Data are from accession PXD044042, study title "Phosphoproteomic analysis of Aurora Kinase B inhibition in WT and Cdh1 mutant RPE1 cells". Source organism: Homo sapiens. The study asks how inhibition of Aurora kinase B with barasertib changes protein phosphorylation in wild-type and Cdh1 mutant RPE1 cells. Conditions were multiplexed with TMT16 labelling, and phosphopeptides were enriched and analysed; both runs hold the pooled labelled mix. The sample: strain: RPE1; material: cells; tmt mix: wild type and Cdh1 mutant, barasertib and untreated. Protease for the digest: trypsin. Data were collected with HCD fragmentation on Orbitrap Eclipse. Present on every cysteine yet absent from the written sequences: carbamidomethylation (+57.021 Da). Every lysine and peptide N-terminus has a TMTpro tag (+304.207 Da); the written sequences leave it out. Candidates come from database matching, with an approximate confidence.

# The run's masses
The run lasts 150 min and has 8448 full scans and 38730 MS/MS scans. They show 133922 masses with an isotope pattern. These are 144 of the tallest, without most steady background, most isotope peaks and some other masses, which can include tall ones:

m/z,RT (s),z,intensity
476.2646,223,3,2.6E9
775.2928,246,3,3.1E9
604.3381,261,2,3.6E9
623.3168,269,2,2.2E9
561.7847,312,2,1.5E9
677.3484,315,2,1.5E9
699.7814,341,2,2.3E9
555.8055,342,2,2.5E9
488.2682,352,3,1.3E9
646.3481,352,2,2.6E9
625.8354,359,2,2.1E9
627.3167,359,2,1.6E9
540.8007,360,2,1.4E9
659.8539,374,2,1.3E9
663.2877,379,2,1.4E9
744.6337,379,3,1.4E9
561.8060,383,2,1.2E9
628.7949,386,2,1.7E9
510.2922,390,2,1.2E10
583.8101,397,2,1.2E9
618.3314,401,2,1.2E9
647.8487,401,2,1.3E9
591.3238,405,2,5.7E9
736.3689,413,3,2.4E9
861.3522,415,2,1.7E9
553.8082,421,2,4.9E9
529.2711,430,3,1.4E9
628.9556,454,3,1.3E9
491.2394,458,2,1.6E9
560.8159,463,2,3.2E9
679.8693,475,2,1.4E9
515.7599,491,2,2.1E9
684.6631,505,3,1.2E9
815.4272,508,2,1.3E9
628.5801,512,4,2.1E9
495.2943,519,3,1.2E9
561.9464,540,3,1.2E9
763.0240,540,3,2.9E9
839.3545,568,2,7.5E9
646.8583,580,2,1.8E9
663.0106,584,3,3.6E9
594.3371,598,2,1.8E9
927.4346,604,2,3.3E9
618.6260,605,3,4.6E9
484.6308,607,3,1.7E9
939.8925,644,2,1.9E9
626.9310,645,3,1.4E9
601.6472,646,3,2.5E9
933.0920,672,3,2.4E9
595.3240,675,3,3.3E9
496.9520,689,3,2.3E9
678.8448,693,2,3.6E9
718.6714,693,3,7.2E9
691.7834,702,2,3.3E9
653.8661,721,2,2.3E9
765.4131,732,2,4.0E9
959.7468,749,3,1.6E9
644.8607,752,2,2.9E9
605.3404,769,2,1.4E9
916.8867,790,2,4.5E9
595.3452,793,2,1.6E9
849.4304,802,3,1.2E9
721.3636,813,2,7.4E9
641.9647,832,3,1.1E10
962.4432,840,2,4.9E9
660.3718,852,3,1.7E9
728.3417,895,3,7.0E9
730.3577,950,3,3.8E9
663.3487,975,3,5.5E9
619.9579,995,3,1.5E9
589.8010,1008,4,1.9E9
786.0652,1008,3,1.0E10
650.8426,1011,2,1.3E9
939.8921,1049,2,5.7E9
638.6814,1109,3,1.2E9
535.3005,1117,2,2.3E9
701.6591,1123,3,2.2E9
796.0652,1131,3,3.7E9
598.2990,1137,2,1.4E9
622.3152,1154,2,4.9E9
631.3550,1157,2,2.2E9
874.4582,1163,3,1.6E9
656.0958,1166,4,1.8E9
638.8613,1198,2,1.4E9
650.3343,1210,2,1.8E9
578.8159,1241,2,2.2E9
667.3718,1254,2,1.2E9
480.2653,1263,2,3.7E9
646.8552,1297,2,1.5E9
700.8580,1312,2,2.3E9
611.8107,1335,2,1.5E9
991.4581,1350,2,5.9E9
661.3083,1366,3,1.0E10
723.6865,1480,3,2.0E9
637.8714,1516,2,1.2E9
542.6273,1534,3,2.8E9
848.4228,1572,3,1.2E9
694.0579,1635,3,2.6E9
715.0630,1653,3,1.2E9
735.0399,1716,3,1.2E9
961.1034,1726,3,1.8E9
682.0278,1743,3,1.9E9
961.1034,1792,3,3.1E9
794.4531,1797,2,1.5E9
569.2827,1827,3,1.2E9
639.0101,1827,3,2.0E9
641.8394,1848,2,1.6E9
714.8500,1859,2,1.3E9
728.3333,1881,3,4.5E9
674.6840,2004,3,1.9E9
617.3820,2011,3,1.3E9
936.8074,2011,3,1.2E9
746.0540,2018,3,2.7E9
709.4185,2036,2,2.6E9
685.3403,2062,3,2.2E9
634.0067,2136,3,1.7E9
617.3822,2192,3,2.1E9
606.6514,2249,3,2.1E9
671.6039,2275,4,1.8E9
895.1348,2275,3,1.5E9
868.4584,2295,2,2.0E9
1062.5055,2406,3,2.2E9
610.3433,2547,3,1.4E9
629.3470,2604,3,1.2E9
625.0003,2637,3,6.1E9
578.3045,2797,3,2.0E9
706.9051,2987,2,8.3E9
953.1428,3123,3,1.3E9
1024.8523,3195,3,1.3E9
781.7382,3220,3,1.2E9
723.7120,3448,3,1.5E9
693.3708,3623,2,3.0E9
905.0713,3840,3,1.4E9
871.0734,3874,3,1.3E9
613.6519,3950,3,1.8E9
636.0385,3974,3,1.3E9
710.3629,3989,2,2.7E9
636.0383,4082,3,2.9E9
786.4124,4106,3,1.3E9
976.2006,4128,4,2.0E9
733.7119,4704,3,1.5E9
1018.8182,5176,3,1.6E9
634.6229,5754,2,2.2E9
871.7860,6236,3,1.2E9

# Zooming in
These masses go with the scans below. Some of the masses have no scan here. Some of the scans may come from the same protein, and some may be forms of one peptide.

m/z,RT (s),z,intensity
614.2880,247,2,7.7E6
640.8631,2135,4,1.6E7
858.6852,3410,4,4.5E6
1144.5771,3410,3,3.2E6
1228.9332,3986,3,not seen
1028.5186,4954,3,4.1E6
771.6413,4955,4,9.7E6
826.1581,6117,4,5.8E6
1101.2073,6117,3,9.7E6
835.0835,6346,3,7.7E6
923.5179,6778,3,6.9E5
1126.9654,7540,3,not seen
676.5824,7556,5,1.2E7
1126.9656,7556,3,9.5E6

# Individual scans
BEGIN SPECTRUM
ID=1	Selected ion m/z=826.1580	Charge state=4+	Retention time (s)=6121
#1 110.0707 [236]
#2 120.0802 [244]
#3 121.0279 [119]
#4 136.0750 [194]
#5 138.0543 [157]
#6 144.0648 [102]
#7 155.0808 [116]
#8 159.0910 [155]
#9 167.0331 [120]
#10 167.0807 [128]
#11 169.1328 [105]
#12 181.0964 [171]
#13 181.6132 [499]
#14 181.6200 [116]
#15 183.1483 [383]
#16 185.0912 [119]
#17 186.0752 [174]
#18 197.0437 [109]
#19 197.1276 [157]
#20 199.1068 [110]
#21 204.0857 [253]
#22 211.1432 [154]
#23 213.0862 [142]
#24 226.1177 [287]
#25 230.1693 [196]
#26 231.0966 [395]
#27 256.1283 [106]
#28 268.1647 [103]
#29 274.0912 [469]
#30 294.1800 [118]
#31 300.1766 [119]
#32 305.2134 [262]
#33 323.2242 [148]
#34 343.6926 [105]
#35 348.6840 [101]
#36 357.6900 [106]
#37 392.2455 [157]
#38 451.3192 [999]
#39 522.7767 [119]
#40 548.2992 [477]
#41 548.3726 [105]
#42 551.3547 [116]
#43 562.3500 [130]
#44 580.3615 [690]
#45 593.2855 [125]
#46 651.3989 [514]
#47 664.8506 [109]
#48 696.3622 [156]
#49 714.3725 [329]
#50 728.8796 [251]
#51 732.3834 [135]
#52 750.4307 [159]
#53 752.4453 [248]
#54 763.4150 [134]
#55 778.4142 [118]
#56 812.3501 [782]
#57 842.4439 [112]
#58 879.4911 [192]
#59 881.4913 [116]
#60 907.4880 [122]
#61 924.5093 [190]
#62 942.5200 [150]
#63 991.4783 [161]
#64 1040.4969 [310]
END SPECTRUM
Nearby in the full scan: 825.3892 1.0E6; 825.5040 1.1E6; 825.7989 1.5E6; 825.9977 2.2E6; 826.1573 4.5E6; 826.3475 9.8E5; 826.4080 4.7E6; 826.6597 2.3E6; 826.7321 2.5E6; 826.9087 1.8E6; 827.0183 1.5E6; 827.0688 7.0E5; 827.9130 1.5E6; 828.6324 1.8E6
Ions assigned: 451.32 = y1+ | 812.35 = b5-H2O+ | 580.36 = y2+ | 651.40 = y3+ | 548.30 = b3-H3PO4+ | 1040.50 = b7+ | 305.21 = whole tag | 752.45 = y4+ | 392.25 = b1+ | 159.09 = Imm-W | 942.52 = b7-H3PO4+ | 732.38 = b5-H3PO4+ | 562.35 = y2-H2O+ | 881.49 = y5+ | 268.16 = int LGP
Potential peptides:
* SSS(ph)PSPLPTLGPLWGTNGDGDETAEK, probability 70%
* SS(ph)SPSPLPTLGPLWGTNGDGDETAEK, probability 15%
* another sequence or form, probability 15%
The fragments leave the site open.

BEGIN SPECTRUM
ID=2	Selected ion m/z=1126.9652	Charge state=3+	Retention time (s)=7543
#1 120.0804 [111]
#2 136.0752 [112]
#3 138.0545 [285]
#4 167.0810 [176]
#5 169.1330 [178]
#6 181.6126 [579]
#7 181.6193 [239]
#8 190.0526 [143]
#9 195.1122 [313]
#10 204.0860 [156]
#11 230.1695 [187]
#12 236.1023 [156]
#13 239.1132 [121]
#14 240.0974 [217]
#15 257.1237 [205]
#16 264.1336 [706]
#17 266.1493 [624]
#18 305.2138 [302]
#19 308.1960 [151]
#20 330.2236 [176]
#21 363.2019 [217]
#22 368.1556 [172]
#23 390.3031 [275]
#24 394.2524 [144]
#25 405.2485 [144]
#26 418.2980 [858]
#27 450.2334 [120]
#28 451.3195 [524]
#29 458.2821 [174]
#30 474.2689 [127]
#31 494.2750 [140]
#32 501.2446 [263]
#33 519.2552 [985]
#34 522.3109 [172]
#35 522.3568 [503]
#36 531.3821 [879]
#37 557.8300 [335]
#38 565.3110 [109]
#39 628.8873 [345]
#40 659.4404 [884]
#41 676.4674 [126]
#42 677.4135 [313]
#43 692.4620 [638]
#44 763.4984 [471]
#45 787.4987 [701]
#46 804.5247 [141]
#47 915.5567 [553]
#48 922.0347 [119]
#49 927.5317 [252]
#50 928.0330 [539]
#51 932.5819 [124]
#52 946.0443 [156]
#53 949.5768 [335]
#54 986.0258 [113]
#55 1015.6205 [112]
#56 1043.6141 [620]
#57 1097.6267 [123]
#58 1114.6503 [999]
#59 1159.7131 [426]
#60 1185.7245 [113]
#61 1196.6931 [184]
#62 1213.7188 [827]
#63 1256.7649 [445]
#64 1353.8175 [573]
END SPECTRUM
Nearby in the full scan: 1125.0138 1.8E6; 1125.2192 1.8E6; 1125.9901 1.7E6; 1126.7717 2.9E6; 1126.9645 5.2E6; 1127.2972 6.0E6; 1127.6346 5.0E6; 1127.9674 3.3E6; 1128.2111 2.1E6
Ions assigned: 1114.65 = b7+ | 659.44 = b3+ | 531.38 = b2+ | 418.30 = b1+ | 1213.72 = b8+ | 787.50 = b4+ | 692.46 = y4+ | 266.15 = int PPA | 1043.61 = b6+ | 1353.82 = y10+ | 915.56 = b5+ | 451.32 = y1+ | 522.36 = y2+ | 763.50 = y5+ | 1256.76 = y9+ | 1159.71 = y8+ | 628.89 = y9++ | 949.58 = y6+ | 677.41 = y10++ | 195.11 = int PP | 305.21 = whole tag | 390.30 = a1+ | 363.20 = int PPAP | 257.12 = int QQ | 1196.69 = b8-NH3+ | 308.20 = int PPL | 405.25 = int PPPL | 494.28 = int PPLW | 1097.63 = b7-NH3+ | 450.23 = int PPAPS | 1185.72 = a8+ | 1015.62 = a6+ | 565.31 = int PPLWA
Potential peptides:
* LLQQQQAVPVPPAPSS(ph)PPPLWAGLAK, probability 80%
* LLQQQQAVPVPPAPS(ph)SPPPLWAGLAK, probability 20%
The fragments leave the site open.

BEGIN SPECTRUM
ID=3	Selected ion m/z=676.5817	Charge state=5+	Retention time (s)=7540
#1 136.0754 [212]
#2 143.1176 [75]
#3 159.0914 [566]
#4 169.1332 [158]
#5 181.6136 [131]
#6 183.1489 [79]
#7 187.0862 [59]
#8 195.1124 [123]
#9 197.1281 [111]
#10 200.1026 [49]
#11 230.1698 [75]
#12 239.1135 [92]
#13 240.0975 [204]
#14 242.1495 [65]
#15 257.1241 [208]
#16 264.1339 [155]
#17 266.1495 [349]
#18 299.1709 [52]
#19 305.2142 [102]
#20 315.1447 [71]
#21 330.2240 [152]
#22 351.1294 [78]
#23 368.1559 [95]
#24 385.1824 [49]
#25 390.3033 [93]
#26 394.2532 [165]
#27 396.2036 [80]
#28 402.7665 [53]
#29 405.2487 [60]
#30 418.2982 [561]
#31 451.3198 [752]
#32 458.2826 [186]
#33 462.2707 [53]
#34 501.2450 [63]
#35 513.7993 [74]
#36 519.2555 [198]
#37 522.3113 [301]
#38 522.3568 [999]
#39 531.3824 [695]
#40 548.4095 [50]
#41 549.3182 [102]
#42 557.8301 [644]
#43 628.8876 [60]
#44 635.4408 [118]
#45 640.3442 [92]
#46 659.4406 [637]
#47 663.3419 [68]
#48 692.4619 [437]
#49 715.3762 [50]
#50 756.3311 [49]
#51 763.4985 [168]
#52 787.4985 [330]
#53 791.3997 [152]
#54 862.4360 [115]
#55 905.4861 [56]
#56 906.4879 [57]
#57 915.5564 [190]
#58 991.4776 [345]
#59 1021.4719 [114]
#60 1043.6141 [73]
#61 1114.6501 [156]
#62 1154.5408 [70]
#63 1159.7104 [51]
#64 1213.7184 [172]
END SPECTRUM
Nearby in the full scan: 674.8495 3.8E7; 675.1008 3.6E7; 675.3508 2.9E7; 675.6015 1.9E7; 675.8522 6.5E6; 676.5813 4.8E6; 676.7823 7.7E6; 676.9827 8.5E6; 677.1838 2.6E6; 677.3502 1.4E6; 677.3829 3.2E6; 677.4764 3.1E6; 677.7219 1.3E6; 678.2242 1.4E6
Ions assigned: 522.36 = y2+ | 451.32 = y1+ | 531.38 = b2+ | 659.44 = b3+ | 159.09 = Imm-W | 418.30 = b1+ | 692.46 = y4+ | 266.15 = int PPA | 787.50 = b4+ | 257.12 = int QQ | 915.56 = b5+ | 1213.72 = b8+ | 763.50 = y5+ | 169.13 = int VP-CO | 1114.65 = b7+ | 195.11 = int PP | 635.44 = y3+ | 197.13 = int VP | 305.21 = whole tag | 390.30 = a1+ | 1043.61 = b6+ | 315.14 = int WAG | 242.15 = int LQ | 405.25 = int PPPL | 628.89 = y9++ | 462.27 = int PVPPA | 299.17 = int QAV | 1159.71 = y8+ | 200.10 = int QA | 385.18 = int QQQ
Potential peptides:
* LLQQQQAVPVPPAPSS(ph)PPPLWAGLAK, probability 75%
* LLQQQQAVPVPPAPS(ph)SPPPLWAGLAK, probability 20%
The fragments leave the site open.

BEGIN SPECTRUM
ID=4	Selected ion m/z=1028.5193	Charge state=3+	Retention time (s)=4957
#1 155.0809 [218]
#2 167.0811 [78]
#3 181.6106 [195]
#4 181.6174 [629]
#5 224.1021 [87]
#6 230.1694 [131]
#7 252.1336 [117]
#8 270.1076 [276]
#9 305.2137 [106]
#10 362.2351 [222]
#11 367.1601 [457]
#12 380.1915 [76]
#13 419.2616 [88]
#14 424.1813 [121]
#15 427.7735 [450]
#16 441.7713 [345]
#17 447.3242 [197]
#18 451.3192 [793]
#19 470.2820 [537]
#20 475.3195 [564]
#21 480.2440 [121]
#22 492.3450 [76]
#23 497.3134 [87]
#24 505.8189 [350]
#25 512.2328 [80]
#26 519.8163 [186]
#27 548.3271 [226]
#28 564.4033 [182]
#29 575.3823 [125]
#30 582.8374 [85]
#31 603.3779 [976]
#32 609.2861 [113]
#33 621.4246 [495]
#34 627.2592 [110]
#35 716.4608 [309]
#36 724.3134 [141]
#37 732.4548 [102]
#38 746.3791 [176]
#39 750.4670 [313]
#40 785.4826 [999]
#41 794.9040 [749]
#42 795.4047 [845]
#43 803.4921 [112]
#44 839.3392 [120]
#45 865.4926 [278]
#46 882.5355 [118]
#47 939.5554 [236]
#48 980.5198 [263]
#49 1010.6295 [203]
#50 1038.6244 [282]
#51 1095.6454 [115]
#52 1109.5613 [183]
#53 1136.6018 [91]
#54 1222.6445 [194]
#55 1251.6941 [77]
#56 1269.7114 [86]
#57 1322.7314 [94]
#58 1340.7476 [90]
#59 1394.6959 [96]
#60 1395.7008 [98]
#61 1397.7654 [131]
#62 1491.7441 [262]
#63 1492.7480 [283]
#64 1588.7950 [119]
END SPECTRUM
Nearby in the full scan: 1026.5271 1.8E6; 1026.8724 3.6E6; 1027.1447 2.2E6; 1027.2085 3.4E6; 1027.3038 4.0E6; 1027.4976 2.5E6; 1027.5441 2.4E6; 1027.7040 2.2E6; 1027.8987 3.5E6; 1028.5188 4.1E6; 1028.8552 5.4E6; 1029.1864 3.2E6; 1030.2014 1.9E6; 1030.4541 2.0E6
Ions assigned: 785.48 = b5-H3PO4+ | 603.38 = b3+ | 795.40 = y12++ isotope | 451.32 = y1+ | 794.90 = y12++ | 475.32 = b2+ | 621.42 = y3+ | 367.16 = int PPGD | 750.47 = y4+ | 716.46 = b4+ | 1492.75 = y11+ isotope | 1038.62 = b8-H3PO4+ | 865.49 = y5+ | 270.11 = int PGD | 980.52 = b6+ | 1491.74 = y11+ | 939.56 = b7-H3PO4+ | 362.24 = b1+ | 155.08 = int PG | 447.32 = a2+ | 1222.64 = y8+ | 1109.56 = y7+ | 564.40 = y2+ | 746.38 = y11++ | 1397.77 = b13-H3PO4+ | 575.38 = a3+ | 480.24 = int PPGDL | 1588.80 = y12+ | 882.54 = b6-H3PO4+ | 252.13 = int GPP | 1095.65 = b9-H3PO4+ | 609.29 = int PPGDLE | 627.26 = int PGDLED | 305.21 = whole tag | 732.45 = y4-H2O+ | 1395.70 = y10+ isotope | 1394.70 = y10+ | 1136.60 = b8+ | 1340.75 = b12-H3PO4+ | 1269.71 = b11-H3PO4+ | 512.23 = int PGDLE
Potential peptides:
* GIQLS(ph)PGVGSSAGPPGDLEDDEGLK, probability 99%

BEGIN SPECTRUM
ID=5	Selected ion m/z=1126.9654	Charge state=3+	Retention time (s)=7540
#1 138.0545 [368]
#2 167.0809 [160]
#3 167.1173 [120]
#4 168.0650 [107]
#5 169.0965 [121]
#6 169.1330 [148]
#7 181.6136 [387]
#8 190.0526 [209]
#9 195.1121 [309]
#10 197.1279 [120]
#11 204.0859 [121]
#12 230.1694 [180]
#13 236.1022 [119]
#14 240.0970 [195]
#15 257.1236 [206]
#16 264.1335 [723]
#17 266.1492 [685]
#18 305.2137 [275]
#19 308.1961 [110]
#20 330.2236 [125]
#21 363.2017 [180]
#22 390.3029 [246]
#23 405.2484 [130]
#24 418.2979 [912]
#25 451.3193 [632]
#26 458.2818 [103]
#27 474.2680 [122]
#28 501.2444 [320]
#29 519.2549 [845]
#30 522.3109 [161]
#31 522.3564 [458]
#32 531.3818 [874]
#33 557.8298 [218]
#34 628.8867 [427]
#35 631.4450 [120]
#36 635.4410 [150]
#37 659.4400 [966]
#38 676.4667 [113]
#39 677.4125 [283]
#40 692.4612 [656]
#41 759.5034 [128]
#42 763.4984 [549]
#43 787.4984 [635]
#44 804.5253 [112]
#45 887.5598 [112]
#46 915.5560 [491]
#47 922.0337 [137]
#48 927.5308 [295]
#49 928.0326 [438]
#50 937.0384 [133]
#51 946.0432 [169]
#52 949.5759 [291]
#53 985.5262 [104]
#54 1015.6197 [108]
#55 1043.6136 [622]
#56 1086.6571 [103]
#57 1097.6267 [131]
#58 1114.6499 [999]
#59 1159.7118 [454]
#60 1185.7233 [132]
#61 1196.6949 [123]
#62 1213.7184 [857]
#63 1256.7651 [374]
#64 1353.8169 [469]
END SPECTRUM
Ions assigned: 1114.65 = b7+ | 659.44 = b3+ | 418.30 = b1+ | 531.38 = b2+ | 1213.72 = b8+ | 266.15 = int PPA | 692.46 = y4+ | 787.50 = b4+ | 451.32 = y1+ | 1043.61 = b6+ | 763.50 = y5+ | 915.56 = b5+ | 1353.82 = y10+ | 522.36 = y2+ | 1159.71 = y8+ | 628.89 = y9++ | 1256.77 = y9+ | 195.11 = int PP | 949.58 = y6+ | 677.41 = y10++ | 305.21 = whole tag | 390.30 = a1+ | 257.12 = int QQ | 363.20 = int PPAP | 635.44 = y3+ | 169.13 = int VP-CO | 1185.72 = a8+ | 1097.63 = b7-NH3+ | 405.25 = int PPPL | 759.50 = a4+ | 1196.69 = b8-NH3+ | 169.10 = int PA | 197.13 = int VP | 167.12 = int PP-CO | 631.45 = a3+ | 887.56 = a5+ | 308.20 = int PPL | 1015.62 = a6+ | 985.53 = y16++ | 1086.66 = a7+
Potential peptides:
* LLQQQQAVPVPPAPSS(ph)PPPLWAGLAK, probability 80%
* LLQQQQAVPVPPAPS(ph)SPPPLWAGLAK, probability 20%
The fragments leave the site open.

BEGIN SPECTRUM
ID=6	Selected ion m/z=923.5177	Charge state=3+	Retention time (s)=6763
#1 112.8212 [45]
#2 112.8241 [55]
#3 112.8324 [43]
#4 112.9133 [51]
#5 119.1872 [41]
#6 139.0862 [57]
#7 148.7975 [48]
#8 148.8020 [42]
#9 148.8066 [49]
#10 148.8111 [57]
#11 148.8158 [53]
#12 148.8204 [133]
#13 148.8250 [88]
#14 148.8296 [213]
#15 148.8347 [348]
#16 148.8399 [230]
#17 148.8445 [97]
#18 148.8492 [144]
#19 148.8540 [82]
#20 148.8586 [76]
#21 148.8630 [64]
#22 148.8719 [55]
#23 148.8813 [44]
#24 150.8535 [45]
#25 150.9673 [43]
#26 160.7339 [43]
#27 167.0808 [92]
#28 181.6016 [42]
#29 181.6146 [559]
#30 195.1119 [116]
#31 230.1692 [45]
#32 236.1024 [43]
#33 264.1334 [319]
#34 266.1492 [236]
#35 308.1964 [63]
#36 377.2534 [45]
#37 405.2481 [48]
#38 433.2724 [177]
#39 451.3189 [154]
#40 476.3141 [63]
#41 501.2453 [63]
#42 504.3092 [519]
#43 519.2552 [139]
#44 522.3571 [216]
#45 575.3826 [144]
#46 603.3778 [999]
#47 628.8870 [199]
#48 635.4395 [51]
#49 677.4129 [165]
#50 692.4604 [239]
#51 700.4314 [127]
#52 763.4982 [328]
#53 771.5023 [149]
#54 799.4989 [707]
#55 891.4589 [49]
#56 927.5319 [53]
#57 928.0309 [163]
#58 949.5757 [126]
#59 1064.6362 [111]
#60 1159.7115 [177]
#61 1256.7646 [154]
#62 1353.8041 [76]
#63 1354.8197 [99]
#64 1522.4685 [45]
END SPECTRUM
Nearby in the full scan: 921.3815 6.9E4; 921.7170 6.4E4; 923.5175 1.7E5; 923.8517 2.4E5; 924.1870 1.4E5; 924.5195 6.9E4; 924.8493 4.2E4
Ions assigned: 603.38 = b3+ | 799.50 = b5+ | 504.31 = b2+ | 763.50 = y5+ | 692.46 = y4+ | 266.15 = int PPA | 522.36 = y2+ | 628.89 = y9++ | 1159.71 = y8+ | 433.27 = b1+ | 677.41 = y10++ | 451.32 = y1+ | 1256.76 = y9+ | 771.50 = a5+ | 575.38 = a3+ | 700.43 = b4+ | 949.58 = y6+ | 195.11 = int PP | 1064.64 = b8+ | 308.20 = int PPL | 476.31 = a2+ | 635.44 = y3+ | 405.25 = int PPPL
Potential peptides:
* QAVPVPPAPSS(ph)PPPLWAGLAK, probability 80%
* QAVPVPPAPS(ph)SPPPLWAGLAK, probability 20%
The fragments leave the site open.

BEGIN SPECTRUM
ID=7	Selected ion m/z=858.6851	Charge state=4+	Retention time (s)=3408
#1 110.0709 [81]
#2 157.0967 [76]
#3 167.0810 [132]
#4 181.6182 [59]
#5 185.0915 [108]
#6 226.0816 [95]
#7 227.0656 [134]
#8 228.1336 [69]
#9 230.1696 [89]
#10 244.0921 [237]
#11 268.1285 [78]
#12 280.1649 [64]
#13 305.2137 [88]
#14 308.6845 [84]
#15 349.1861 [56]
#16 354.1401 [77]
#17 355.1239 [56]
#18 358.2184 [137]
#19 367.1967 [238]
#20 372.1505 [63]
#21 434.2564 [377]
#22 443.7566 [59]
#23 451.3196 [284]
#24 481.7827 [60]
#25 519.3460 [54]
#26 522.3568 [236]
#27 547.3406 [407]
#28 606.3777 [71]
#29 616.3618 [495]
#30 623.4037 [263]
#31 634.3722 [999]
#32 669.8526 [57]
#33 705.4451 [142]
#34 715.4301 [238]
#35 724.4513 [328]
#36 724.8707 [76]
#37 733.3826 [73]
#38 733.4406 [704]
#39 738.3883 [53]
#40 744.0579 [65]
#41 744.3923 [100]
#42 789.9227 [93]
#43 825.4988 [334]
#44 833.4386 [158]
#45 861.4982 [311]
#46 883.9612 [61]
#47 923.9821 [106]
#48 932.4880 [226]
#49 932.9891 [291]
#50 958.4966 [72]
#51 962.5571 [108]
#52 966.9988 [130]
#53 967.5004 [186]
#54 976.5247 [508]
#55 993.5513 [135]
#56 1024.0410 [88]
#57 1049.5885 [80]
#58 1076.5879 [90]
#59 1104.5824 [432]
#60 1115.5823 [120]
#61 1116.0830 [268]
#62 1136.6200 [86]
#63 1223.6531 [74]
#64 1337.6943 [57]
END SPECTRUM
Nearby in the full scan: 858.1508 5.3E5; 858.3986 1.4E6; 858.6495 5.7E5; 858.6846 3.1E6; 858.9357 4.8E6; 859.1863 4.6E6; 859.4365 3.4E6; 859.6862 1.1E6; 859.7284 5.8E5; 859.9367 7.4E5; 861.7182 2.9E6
Ions assigned: 634.37 = b3+ | 733.44 = b4+ | 976.52 = b6+ | 616.36 = b3-H2O+ | 1104.58 = b7+ | 547.34 = b2+ | 434.26 = b1+ | 825.50 = y5+ | 724.45 = y4+ | 861.50 = b5+ | 932.99 = y15++ isotope | 451.32 = y1+ | 1116.08 = y19-H3PO4++ isotope | 623.40 = y3+ | 715.43 = b4-H2O+ | 244.09 = int QD | 522.36 = y2+ | 932.49 = y15++ | 967.50 = y16-H3PO4++ isotope | 833.44 = y13++ | 705.45 = a4+ | 167.08 = int PS-H2O | 967.00 = y16-H3PO4++ | 1115.58 = y19-H3PO4++ | 962.56 = y6+ | 185.09 = int PS | 923.98 = y15-NH3++ | 789.92 = y12++ | 1076.59 = a7+ | 305.21 = whole tag | 1136.62 = y8+ | 110.07 = Imm-H | 1049.59 = y7+ | 724.87 = y11-NH3++ | 157.10 = int PS-CO | 1223.65 = y9+ | 733.38 = y11++ | 606.38 = a3+ | 228.13 = int VQ | 372.15 = int QDQ | 883.96 = y14++ | 481.78 = y6++ | 1337.69 = y10+ | 519.35 = a2+
Potential peptides:
* ELSVQDQPSLS(ph)PTSLQNSSSHTTTAK, probability 95%

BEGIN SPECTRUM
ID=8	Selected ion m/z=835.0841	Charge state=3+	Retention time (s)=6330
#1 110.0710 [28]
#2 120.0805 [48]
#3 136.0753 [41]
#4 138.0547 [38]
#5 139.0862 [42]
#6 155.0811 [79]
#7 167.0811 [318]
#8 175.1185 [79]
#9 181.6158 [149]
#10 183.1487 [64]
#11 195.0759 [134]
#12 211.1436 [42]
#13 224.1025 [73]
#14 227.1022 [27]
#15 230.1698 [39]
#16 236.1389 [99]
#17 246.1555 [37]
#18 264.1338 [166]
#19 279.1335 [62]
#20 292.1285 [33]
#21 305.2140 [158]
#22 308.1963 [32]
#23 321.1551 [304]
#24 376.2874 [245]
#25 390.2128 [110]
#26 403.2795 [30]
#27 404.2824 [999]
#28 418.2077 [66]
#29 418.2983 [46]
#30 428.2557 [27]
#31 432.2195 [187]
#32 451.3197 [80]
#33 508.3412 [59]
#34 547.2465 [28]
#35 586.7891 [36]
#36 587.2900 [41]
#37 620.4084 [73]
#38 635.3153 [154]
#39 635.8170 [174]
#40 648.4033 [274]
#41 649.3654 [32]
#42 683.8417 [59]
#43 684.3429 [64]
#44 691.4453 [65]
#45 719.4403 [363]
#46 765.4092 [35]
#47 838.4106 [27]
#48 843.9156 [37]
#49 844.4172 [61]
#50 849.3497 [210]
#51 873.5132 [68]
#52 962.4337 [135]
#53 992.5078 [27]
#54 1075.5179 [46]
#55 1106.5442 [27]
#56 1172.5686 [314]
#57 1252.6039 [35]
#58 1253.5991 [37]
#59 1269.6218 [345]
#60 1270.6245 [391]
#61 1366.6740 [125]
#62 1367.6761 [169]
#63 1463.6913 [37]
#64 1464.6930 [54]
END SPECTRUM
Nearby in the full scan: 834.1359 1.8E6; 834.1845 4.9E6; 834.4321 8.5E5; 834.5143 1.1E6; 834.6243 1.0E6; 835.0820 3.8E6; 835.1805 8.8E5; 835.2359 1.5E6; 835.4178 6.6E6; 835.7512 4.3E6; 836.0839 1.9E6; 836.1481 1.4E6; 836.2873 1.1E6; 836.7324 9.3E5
Ions assigned: 404.28 = b1+ | 1270.62 = y11+ isotope | 719.44 = b4+ | 1269.62 = y11+ | 1172.57 = y10+ | 648.40 = b3+ | 376.29 = a1+ | 849.35 = y7+ | 432.22 = y3+ | 635.82 = y11++ isotope | 1367.68 = y12+ isotope | 305.21 = whole tag | 635.32 = y11++ | 962.43 = y8+ | 1366.67 = y12+ | 175.12 = y1+ | 155.08 = int PG | 620.41 = a3+ | 873.51 = b6+ | 691.45 = a4+ | 684.34 = y12++ isotope | 183.15 = int PL-CO | 844.42 = y16-H3PO4++ isotope | 683.84 = y12++ | 120.08 = Imm-F | 1075.52 = y9+ | 211.14 = int PL | 587.29 = y10++ isotope | 843.92 = y16-H3PO4++ | 1253.60 = y11-NH3+ isotope | 586.79 = y10++ | 1252.60 = y11-NH3+ | 308.20 = int PPL | 547.25 = y4+
Potential peptides:
* VPFAPGPS(ph)PPPLLGNMDQER, probability 99%

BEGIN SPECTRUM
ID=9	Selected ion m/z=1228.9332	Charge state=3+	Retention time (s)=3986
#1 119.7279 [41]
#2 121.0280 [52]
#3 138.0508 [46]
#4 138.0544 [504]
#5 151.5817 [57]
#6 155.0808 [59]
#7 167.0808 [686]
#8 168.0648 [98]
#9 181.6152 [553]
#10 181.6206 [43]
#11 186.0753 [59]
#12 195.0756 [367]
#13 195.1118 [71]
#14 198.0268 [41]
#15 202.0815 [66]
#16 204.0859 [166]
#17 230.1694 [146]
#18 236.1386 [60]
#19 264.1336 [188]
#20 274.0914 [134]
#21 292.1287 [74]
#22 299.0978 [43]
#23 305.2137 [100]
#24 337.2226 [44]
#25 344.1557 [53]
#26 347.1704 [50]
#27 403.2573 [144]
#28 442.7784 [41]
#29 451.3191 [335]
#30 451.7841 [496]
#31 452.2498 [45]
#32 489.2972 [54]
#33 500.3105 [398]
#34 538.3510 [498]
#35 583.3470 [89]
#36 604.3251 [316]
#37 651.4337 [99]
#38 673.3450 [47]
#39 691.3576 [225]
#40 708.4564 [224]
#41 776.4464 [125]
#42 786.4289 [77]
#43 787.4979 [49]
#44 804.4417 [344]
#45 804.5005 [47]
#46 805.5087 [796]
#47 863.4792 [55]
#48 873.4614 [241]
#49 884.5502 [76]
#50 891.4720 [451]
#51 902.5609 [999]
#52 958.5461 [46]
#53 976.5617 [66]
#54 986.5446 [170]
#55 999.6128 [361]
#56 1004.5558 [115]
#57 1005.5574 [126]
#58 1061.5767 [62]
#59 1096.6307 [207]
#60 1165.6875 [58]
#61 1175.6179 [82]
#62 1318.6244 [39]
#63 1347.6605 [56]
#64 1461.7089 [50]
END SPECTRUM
Ions assigned: 902.56 = y6+ | 805.51 = y5+ | 538.35 = y2+ | 451.78 = y6++ | 891.47 = b6+ | 500.31 = y7++ | 999.61 = y7+ | 804.44 = b5+ | 451.32 = y1+ | 604.33 = b3+ | 873.46 = b6-H2O+ | 691.36 = b4+ | 708.46 = y4+ | 986.54 = b7-H2O+ | 403.26 = y5++ | 1005.56 = b7+ isotope | 776.45 = a5+ | 1004.56 = b7+ | 305.21 = whole tag | 651.43 = y3+ | 583.35 = y9-H3PO4++ | 1175.62 = b9+ | 786.43 = b5-H2O+ | 884.55 = y6-H2O+ | 195.11 = int PP | 202.08 = int NS | 976.56 = a7+ | 1061.58 = b8+ | 155.08 = int PG | 1165.69 = y9-H3PO4+ | 1347.66 = b11+ | 863.48 = a6+ | 489.30 = b2+ | 344.16 = int SQQ | 1461.71 = b12+ | 787.50 = y5-H2O+ | 673.35 = b4-H2O+ | 452.25 = int PPGLS | 442.78 = y6-H2O++
Potential peptides:
* PSDSLSIGNGDNSQQISNSDTPS(ph)PPPGLSK, probability 85%
* PSDSLSIGNGDNSQQISNSDT(ph)PSPPPGLSK, probability 5%
The fragments leave the site open.

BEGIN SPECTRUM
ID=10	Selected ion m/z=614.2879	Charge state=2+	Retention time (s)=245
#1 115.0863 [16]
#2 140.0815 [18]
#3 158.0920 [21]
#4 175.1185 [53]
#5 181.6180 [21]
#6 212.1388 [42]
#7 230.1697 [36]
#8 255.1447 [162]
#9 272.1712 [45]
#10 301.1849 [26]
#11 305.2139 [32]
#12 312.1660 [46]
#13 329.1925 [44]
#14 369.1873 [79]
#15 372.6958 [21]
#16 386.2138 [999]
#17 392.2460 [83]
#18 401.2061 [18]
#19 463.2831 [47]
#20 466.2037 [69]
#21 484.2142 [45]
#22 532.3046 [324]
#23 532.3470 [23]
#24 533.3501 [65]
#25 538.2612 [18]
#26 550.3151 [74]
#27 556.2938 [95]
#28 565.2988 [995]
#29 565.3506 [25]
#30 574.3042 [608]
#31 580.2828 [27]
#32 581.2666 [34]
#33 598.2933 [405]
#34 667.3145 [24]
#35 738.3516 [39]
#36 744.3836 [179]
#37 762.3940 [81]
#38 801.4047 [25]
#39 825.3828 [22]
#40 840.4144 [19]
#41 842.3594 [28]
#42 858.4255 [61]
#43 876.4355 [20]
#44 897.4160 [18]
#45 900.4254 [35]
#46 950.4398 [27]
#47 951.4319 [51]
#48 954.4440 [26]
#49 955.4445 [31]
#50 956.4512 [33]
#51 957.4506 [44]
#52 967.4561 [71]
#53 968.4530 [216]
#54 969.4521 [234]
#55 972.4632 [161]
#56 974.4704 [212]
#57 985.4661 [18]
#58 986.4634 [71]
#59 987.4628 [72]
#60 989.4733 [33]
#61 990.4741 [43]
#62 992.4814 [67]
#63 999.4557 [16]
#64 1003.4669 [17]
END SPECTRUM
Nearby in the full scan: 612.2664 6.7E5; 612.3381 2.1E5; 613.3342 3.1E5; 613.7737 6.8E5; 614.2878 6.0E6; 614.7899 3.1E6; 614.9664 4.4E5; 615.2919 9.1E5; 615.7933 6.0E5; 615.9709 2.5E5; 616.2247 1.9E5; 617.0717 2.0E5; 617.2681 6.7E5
Ions assigned: 386.21 = y4+ | 565.30 = p-H3PO4++ | 598.29 = y6+ | 532.30 = b3-H3PO4+ | 744.38 = b5-H3PO4+ | 255.14 = y2-NH3+ | 392.25 = b1+ | 369.19 = y4-NH3+ | 858.43 = b7-H3PO4+ | 175.12 = y1+ | 463.28 = b2+ | 312.17 = y3-NH3+ | 484.21 = y5-NH3+ | 272.17 = y2+ | 329.19 = y3+ | 738.35 = y8-H3PO4+ | 581.27 = y6-NH3+ | 305.21 = whole tag | 842.36 = b5+ | 580.28 = y6-H2O+ | 801.40 = b6-H3PO4+ | 667.31 = y7-H3PO4+ | 158.09 = y1-NH3+
Potential peptides:
* SAS(ph)PDGGPR, probability 99%

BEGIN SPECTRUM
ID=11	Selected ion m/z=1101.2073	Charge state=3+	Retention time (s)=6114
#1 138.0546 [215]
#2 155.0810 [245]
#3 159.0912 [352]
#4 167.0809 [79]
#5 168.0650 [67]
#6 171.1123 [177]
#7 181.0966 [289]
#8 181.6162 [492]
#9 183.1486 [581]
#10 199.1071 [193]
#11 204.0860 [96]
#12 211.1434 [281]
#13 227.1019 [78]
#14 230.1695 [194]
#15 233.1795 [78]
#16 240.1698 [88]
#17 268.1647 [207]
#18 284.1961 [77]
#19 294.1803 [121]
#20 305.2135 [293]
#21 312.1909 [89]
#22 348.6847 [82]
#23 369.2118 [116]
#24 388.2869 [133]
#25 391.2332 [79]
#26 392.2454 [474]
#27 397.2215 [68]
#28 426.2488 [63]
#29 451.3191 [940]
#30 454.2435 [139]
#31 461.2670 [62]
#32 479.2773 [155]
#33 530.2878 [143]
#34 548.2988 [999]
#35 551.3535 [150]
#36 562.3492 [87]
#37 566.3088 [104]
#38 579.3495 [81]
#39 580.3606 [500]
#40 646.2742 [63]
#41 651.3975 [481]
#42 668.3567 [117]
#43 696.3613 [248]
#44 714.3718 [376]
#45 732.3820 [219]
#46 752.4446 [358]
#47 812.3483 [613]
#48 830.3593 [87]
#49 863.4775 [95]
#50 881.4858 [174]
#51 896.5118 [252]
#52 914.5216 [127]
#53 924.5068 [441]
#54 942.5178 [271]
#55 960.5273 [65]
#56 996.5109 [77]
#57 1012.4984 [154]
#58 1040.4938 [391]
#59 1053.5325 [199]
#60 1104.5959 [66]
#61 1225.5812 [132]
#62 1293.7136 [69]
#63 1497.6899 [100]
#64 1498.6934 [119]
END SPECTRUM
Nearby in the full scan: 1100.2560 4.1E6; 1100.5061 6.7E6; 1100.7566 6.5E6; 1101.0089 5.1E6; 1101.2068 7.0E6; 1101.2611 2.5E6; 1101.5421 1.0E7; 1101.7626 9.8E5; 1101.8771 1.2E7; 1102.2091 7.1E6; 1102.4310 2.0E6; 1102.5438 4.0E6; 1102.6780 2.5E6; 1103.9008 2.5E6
Ions assigned: 548.30 = b3-H3PO4+ | 451.32 = y1+ | 812.35 = b5-H2O+ | 183.15 = int PL-CO | 580.36 = y2+ | 651.40 = y3+ | 392.25 = b1+ | 1040.49 = b7+ | 752.44 = y4+ | 159.09 = Imm-W | 305.21 = whole tag | 181.10 = int PT-H2O | 211.14 = int PL | 942.52 = b7-H3PO4+ | 155.08 = int GP | 732.38 = b5-H3PO4+ | 268.16 = int LGP | 1053.53 = y7+ | 199.11 = int PT | 171.11 = int LG | 881.49 = y5+ | 479.28 = b2+ | 1012.50 = a7+ | 454.24 = int GPLW | 1225.58 = y9+ | 294.18 = int LPT-H2O | 1498.69 = y12+ isotope | 369.21 = int PTLG | 1497.69 = y12+ | 863.48 = y5-H2O+ | 312.19 = int LPT | 830.36 = b5+ | 562.35 = y2-H2O+ | 579.35 = int PLPTLG | 996.51 = y6+ | 397.22 = int PLW | 646.27 = b3+ | 461.27 = b2-H2O+
Potential peptides:
* SSS(ph)PSPLPTLGPLWGTNGDGDETAEK, probability 85%
* SSSPS(ph)PLPTLGPLWGTNGDGDETAEK, probability 10%
The fragments leave the site open.

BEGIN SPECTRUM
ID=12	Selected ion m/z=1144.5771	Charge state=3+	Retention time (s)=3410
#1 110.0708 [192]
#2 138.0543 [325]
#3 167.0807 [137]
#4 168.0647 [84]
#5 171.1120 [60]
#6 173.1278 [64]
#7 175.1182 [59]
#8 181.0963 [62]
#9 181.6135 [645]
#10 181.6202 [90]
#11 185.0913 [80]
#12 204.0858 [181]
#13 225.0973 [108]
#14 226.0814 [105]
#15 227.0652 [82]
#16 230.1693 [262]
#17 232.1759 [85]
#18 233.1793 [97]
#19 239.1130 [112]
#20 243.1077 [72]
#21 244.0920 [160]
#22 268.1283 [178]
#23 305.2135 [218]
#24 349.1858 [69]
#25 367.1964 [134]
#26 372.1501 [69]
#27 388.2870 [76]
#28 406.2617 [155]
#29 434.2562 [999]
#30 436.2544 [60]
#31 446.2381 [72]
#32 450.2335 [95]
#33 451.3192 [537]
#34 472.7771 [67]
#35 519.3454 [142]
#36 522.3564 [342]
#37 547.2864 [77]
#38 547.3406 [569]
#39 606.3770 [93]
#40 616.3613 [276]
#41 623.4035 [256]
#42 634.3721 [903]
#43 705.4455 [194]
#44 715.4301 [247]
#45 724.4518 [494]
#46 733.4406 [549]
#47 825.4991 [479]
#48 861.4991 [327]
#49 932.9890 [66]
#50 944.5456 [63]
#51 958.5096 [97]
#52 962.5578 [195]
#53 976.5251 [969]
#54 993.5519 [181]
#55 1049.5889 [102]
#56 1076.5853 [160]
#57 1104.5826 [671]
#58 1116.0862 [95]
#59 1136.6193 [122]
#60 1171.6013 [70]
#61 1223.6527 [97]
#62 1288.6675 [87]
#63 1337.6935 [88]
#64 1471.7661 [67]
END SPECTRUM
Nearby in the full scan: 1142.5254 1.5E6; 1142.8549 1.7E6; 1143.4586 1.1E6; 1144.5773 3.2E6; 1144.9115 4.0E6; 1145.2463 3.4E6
The same neutral mass as scan 7, in a different charge state and at about the same time. The peaks in common include scan 7's y3+, y4+, y5+, y6+, y7+, y8+, y9+ and y10+.
Ions assigned: 434.26 = b1+ | 976.53 = b6+ | 634.37 = b3+ | 1104.58 = b7+ | 547.34 = b2+ | 733.44 = b4+ | 451.32 = y1+ | 724.45 = y4+ | 825.50 = y5+ | 522.36 = y2+ | 861.50 = b5+ | 616.36 = b3-H2O+ | 623.40 = y3+ | 715.43 = b4-H2O+ | 305.21 = whole tag | 962.56 = y6+ | 705.45 = a4+ | 110.07 = Imm-H | 1076.59 = a7+ | 244.09 = int QD | 406.26 = a1+ | 519.35 = a2+ | 167.08 = int PS-H2O | 1136.62 = y8+ | 239.11 = int HT | 225.10 = int SH | 1049.59 = y7+ | 958.51 = b6-H2O+ | 1223.65 = y9+ | 606.38 = a3+ | 1337.69 = y10+ | 1288.67 = b9+ | 185.09 = int PS | 243.11 = int QN | 372.15 = int QDQ | 472.78 = y6-H2O++ | 944.55 = y6-H2O+
Potential peptides:
* ELSVQDQPSLS(ph)PTSLQNSSSHTTTAK, probability 55%
* ELSVQDQPSLSPTS(ph)LQNSSSHTTTAK, probability 25%
* ELSVQDQPSLSPT(ph)SLQNSSSHTTTAK, probability 15%
The fragments leave the site open.

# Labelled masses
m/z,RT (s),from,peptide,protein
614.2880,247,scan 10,SAS(ph)PDGGPR,GIGYF1
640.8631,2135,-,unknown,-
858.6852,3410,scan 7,ELSVQDQPSLS(ph)PTSLQNSSSHTTTAK,CNOT4
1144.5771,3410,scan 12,ELSVQDQPSLS(ph)PTSLQNSSSHTTTAK (site uncertain),CNOT4
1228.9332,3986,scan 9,PSDSLSIGNGDNSQQISNSDTPS(ph)PPPGLSK (site uncertain),CNOT4
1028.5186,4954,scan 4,GIQLS(ph)PGVGSSAGPPGDLEDDEGLK,GIGYF1
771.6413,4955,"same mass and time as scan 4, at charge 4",GIQLS(ph)PGVGSSAGPPGDLEDDEGLK,GIGYF1
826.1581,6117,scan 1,SSS(ph)PSPLPTLGPLWGTNGDGDETAEK (site uncertain),GIGYF1
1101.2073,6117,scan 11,SSS(ph)PSPLPTLGPLWGTNGDGDETAEK (site uncertain),GIGYF1
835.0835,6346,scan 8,VPFAPGPS(ph)PPPLLGNMDQER,GIGYF1
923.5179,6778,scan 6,QAVPVPPAPSS(ph)PPPLWAGLAK (site uncertain),GIGYF1
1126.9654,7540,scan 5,LLQQQQAVPVPPAPSS(ph)PPPLWAGLAK (site uncertain),GIGYF1
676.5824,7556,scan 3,LLQQQQAVPVPPAPSS(ph)PPPLWAGLAK (site uncertain),GIGYF1
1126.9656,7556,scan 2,LLQQQQAVPVPPAPSS(ph)PPPLWAGLAK (site uncertain),GIGYF1

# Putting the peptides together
- Scans 1, 2, 3, 4, 5, 6, 8, 10 and 11: 6 peptides of GRB10-interacting GYF protein 1 (GIGYF1, O75420). These scans cover residues 228-236, 366-391, 402-426, 531-550 and 741-766 of its 1035 residues.
- Scans 7, 9 and 12: 2 peptides of CCR4-NOT transcription complex subunit 4 (CNOT4, O95628). These scans cover residues 279-308 and 422-447 of its 575 residues.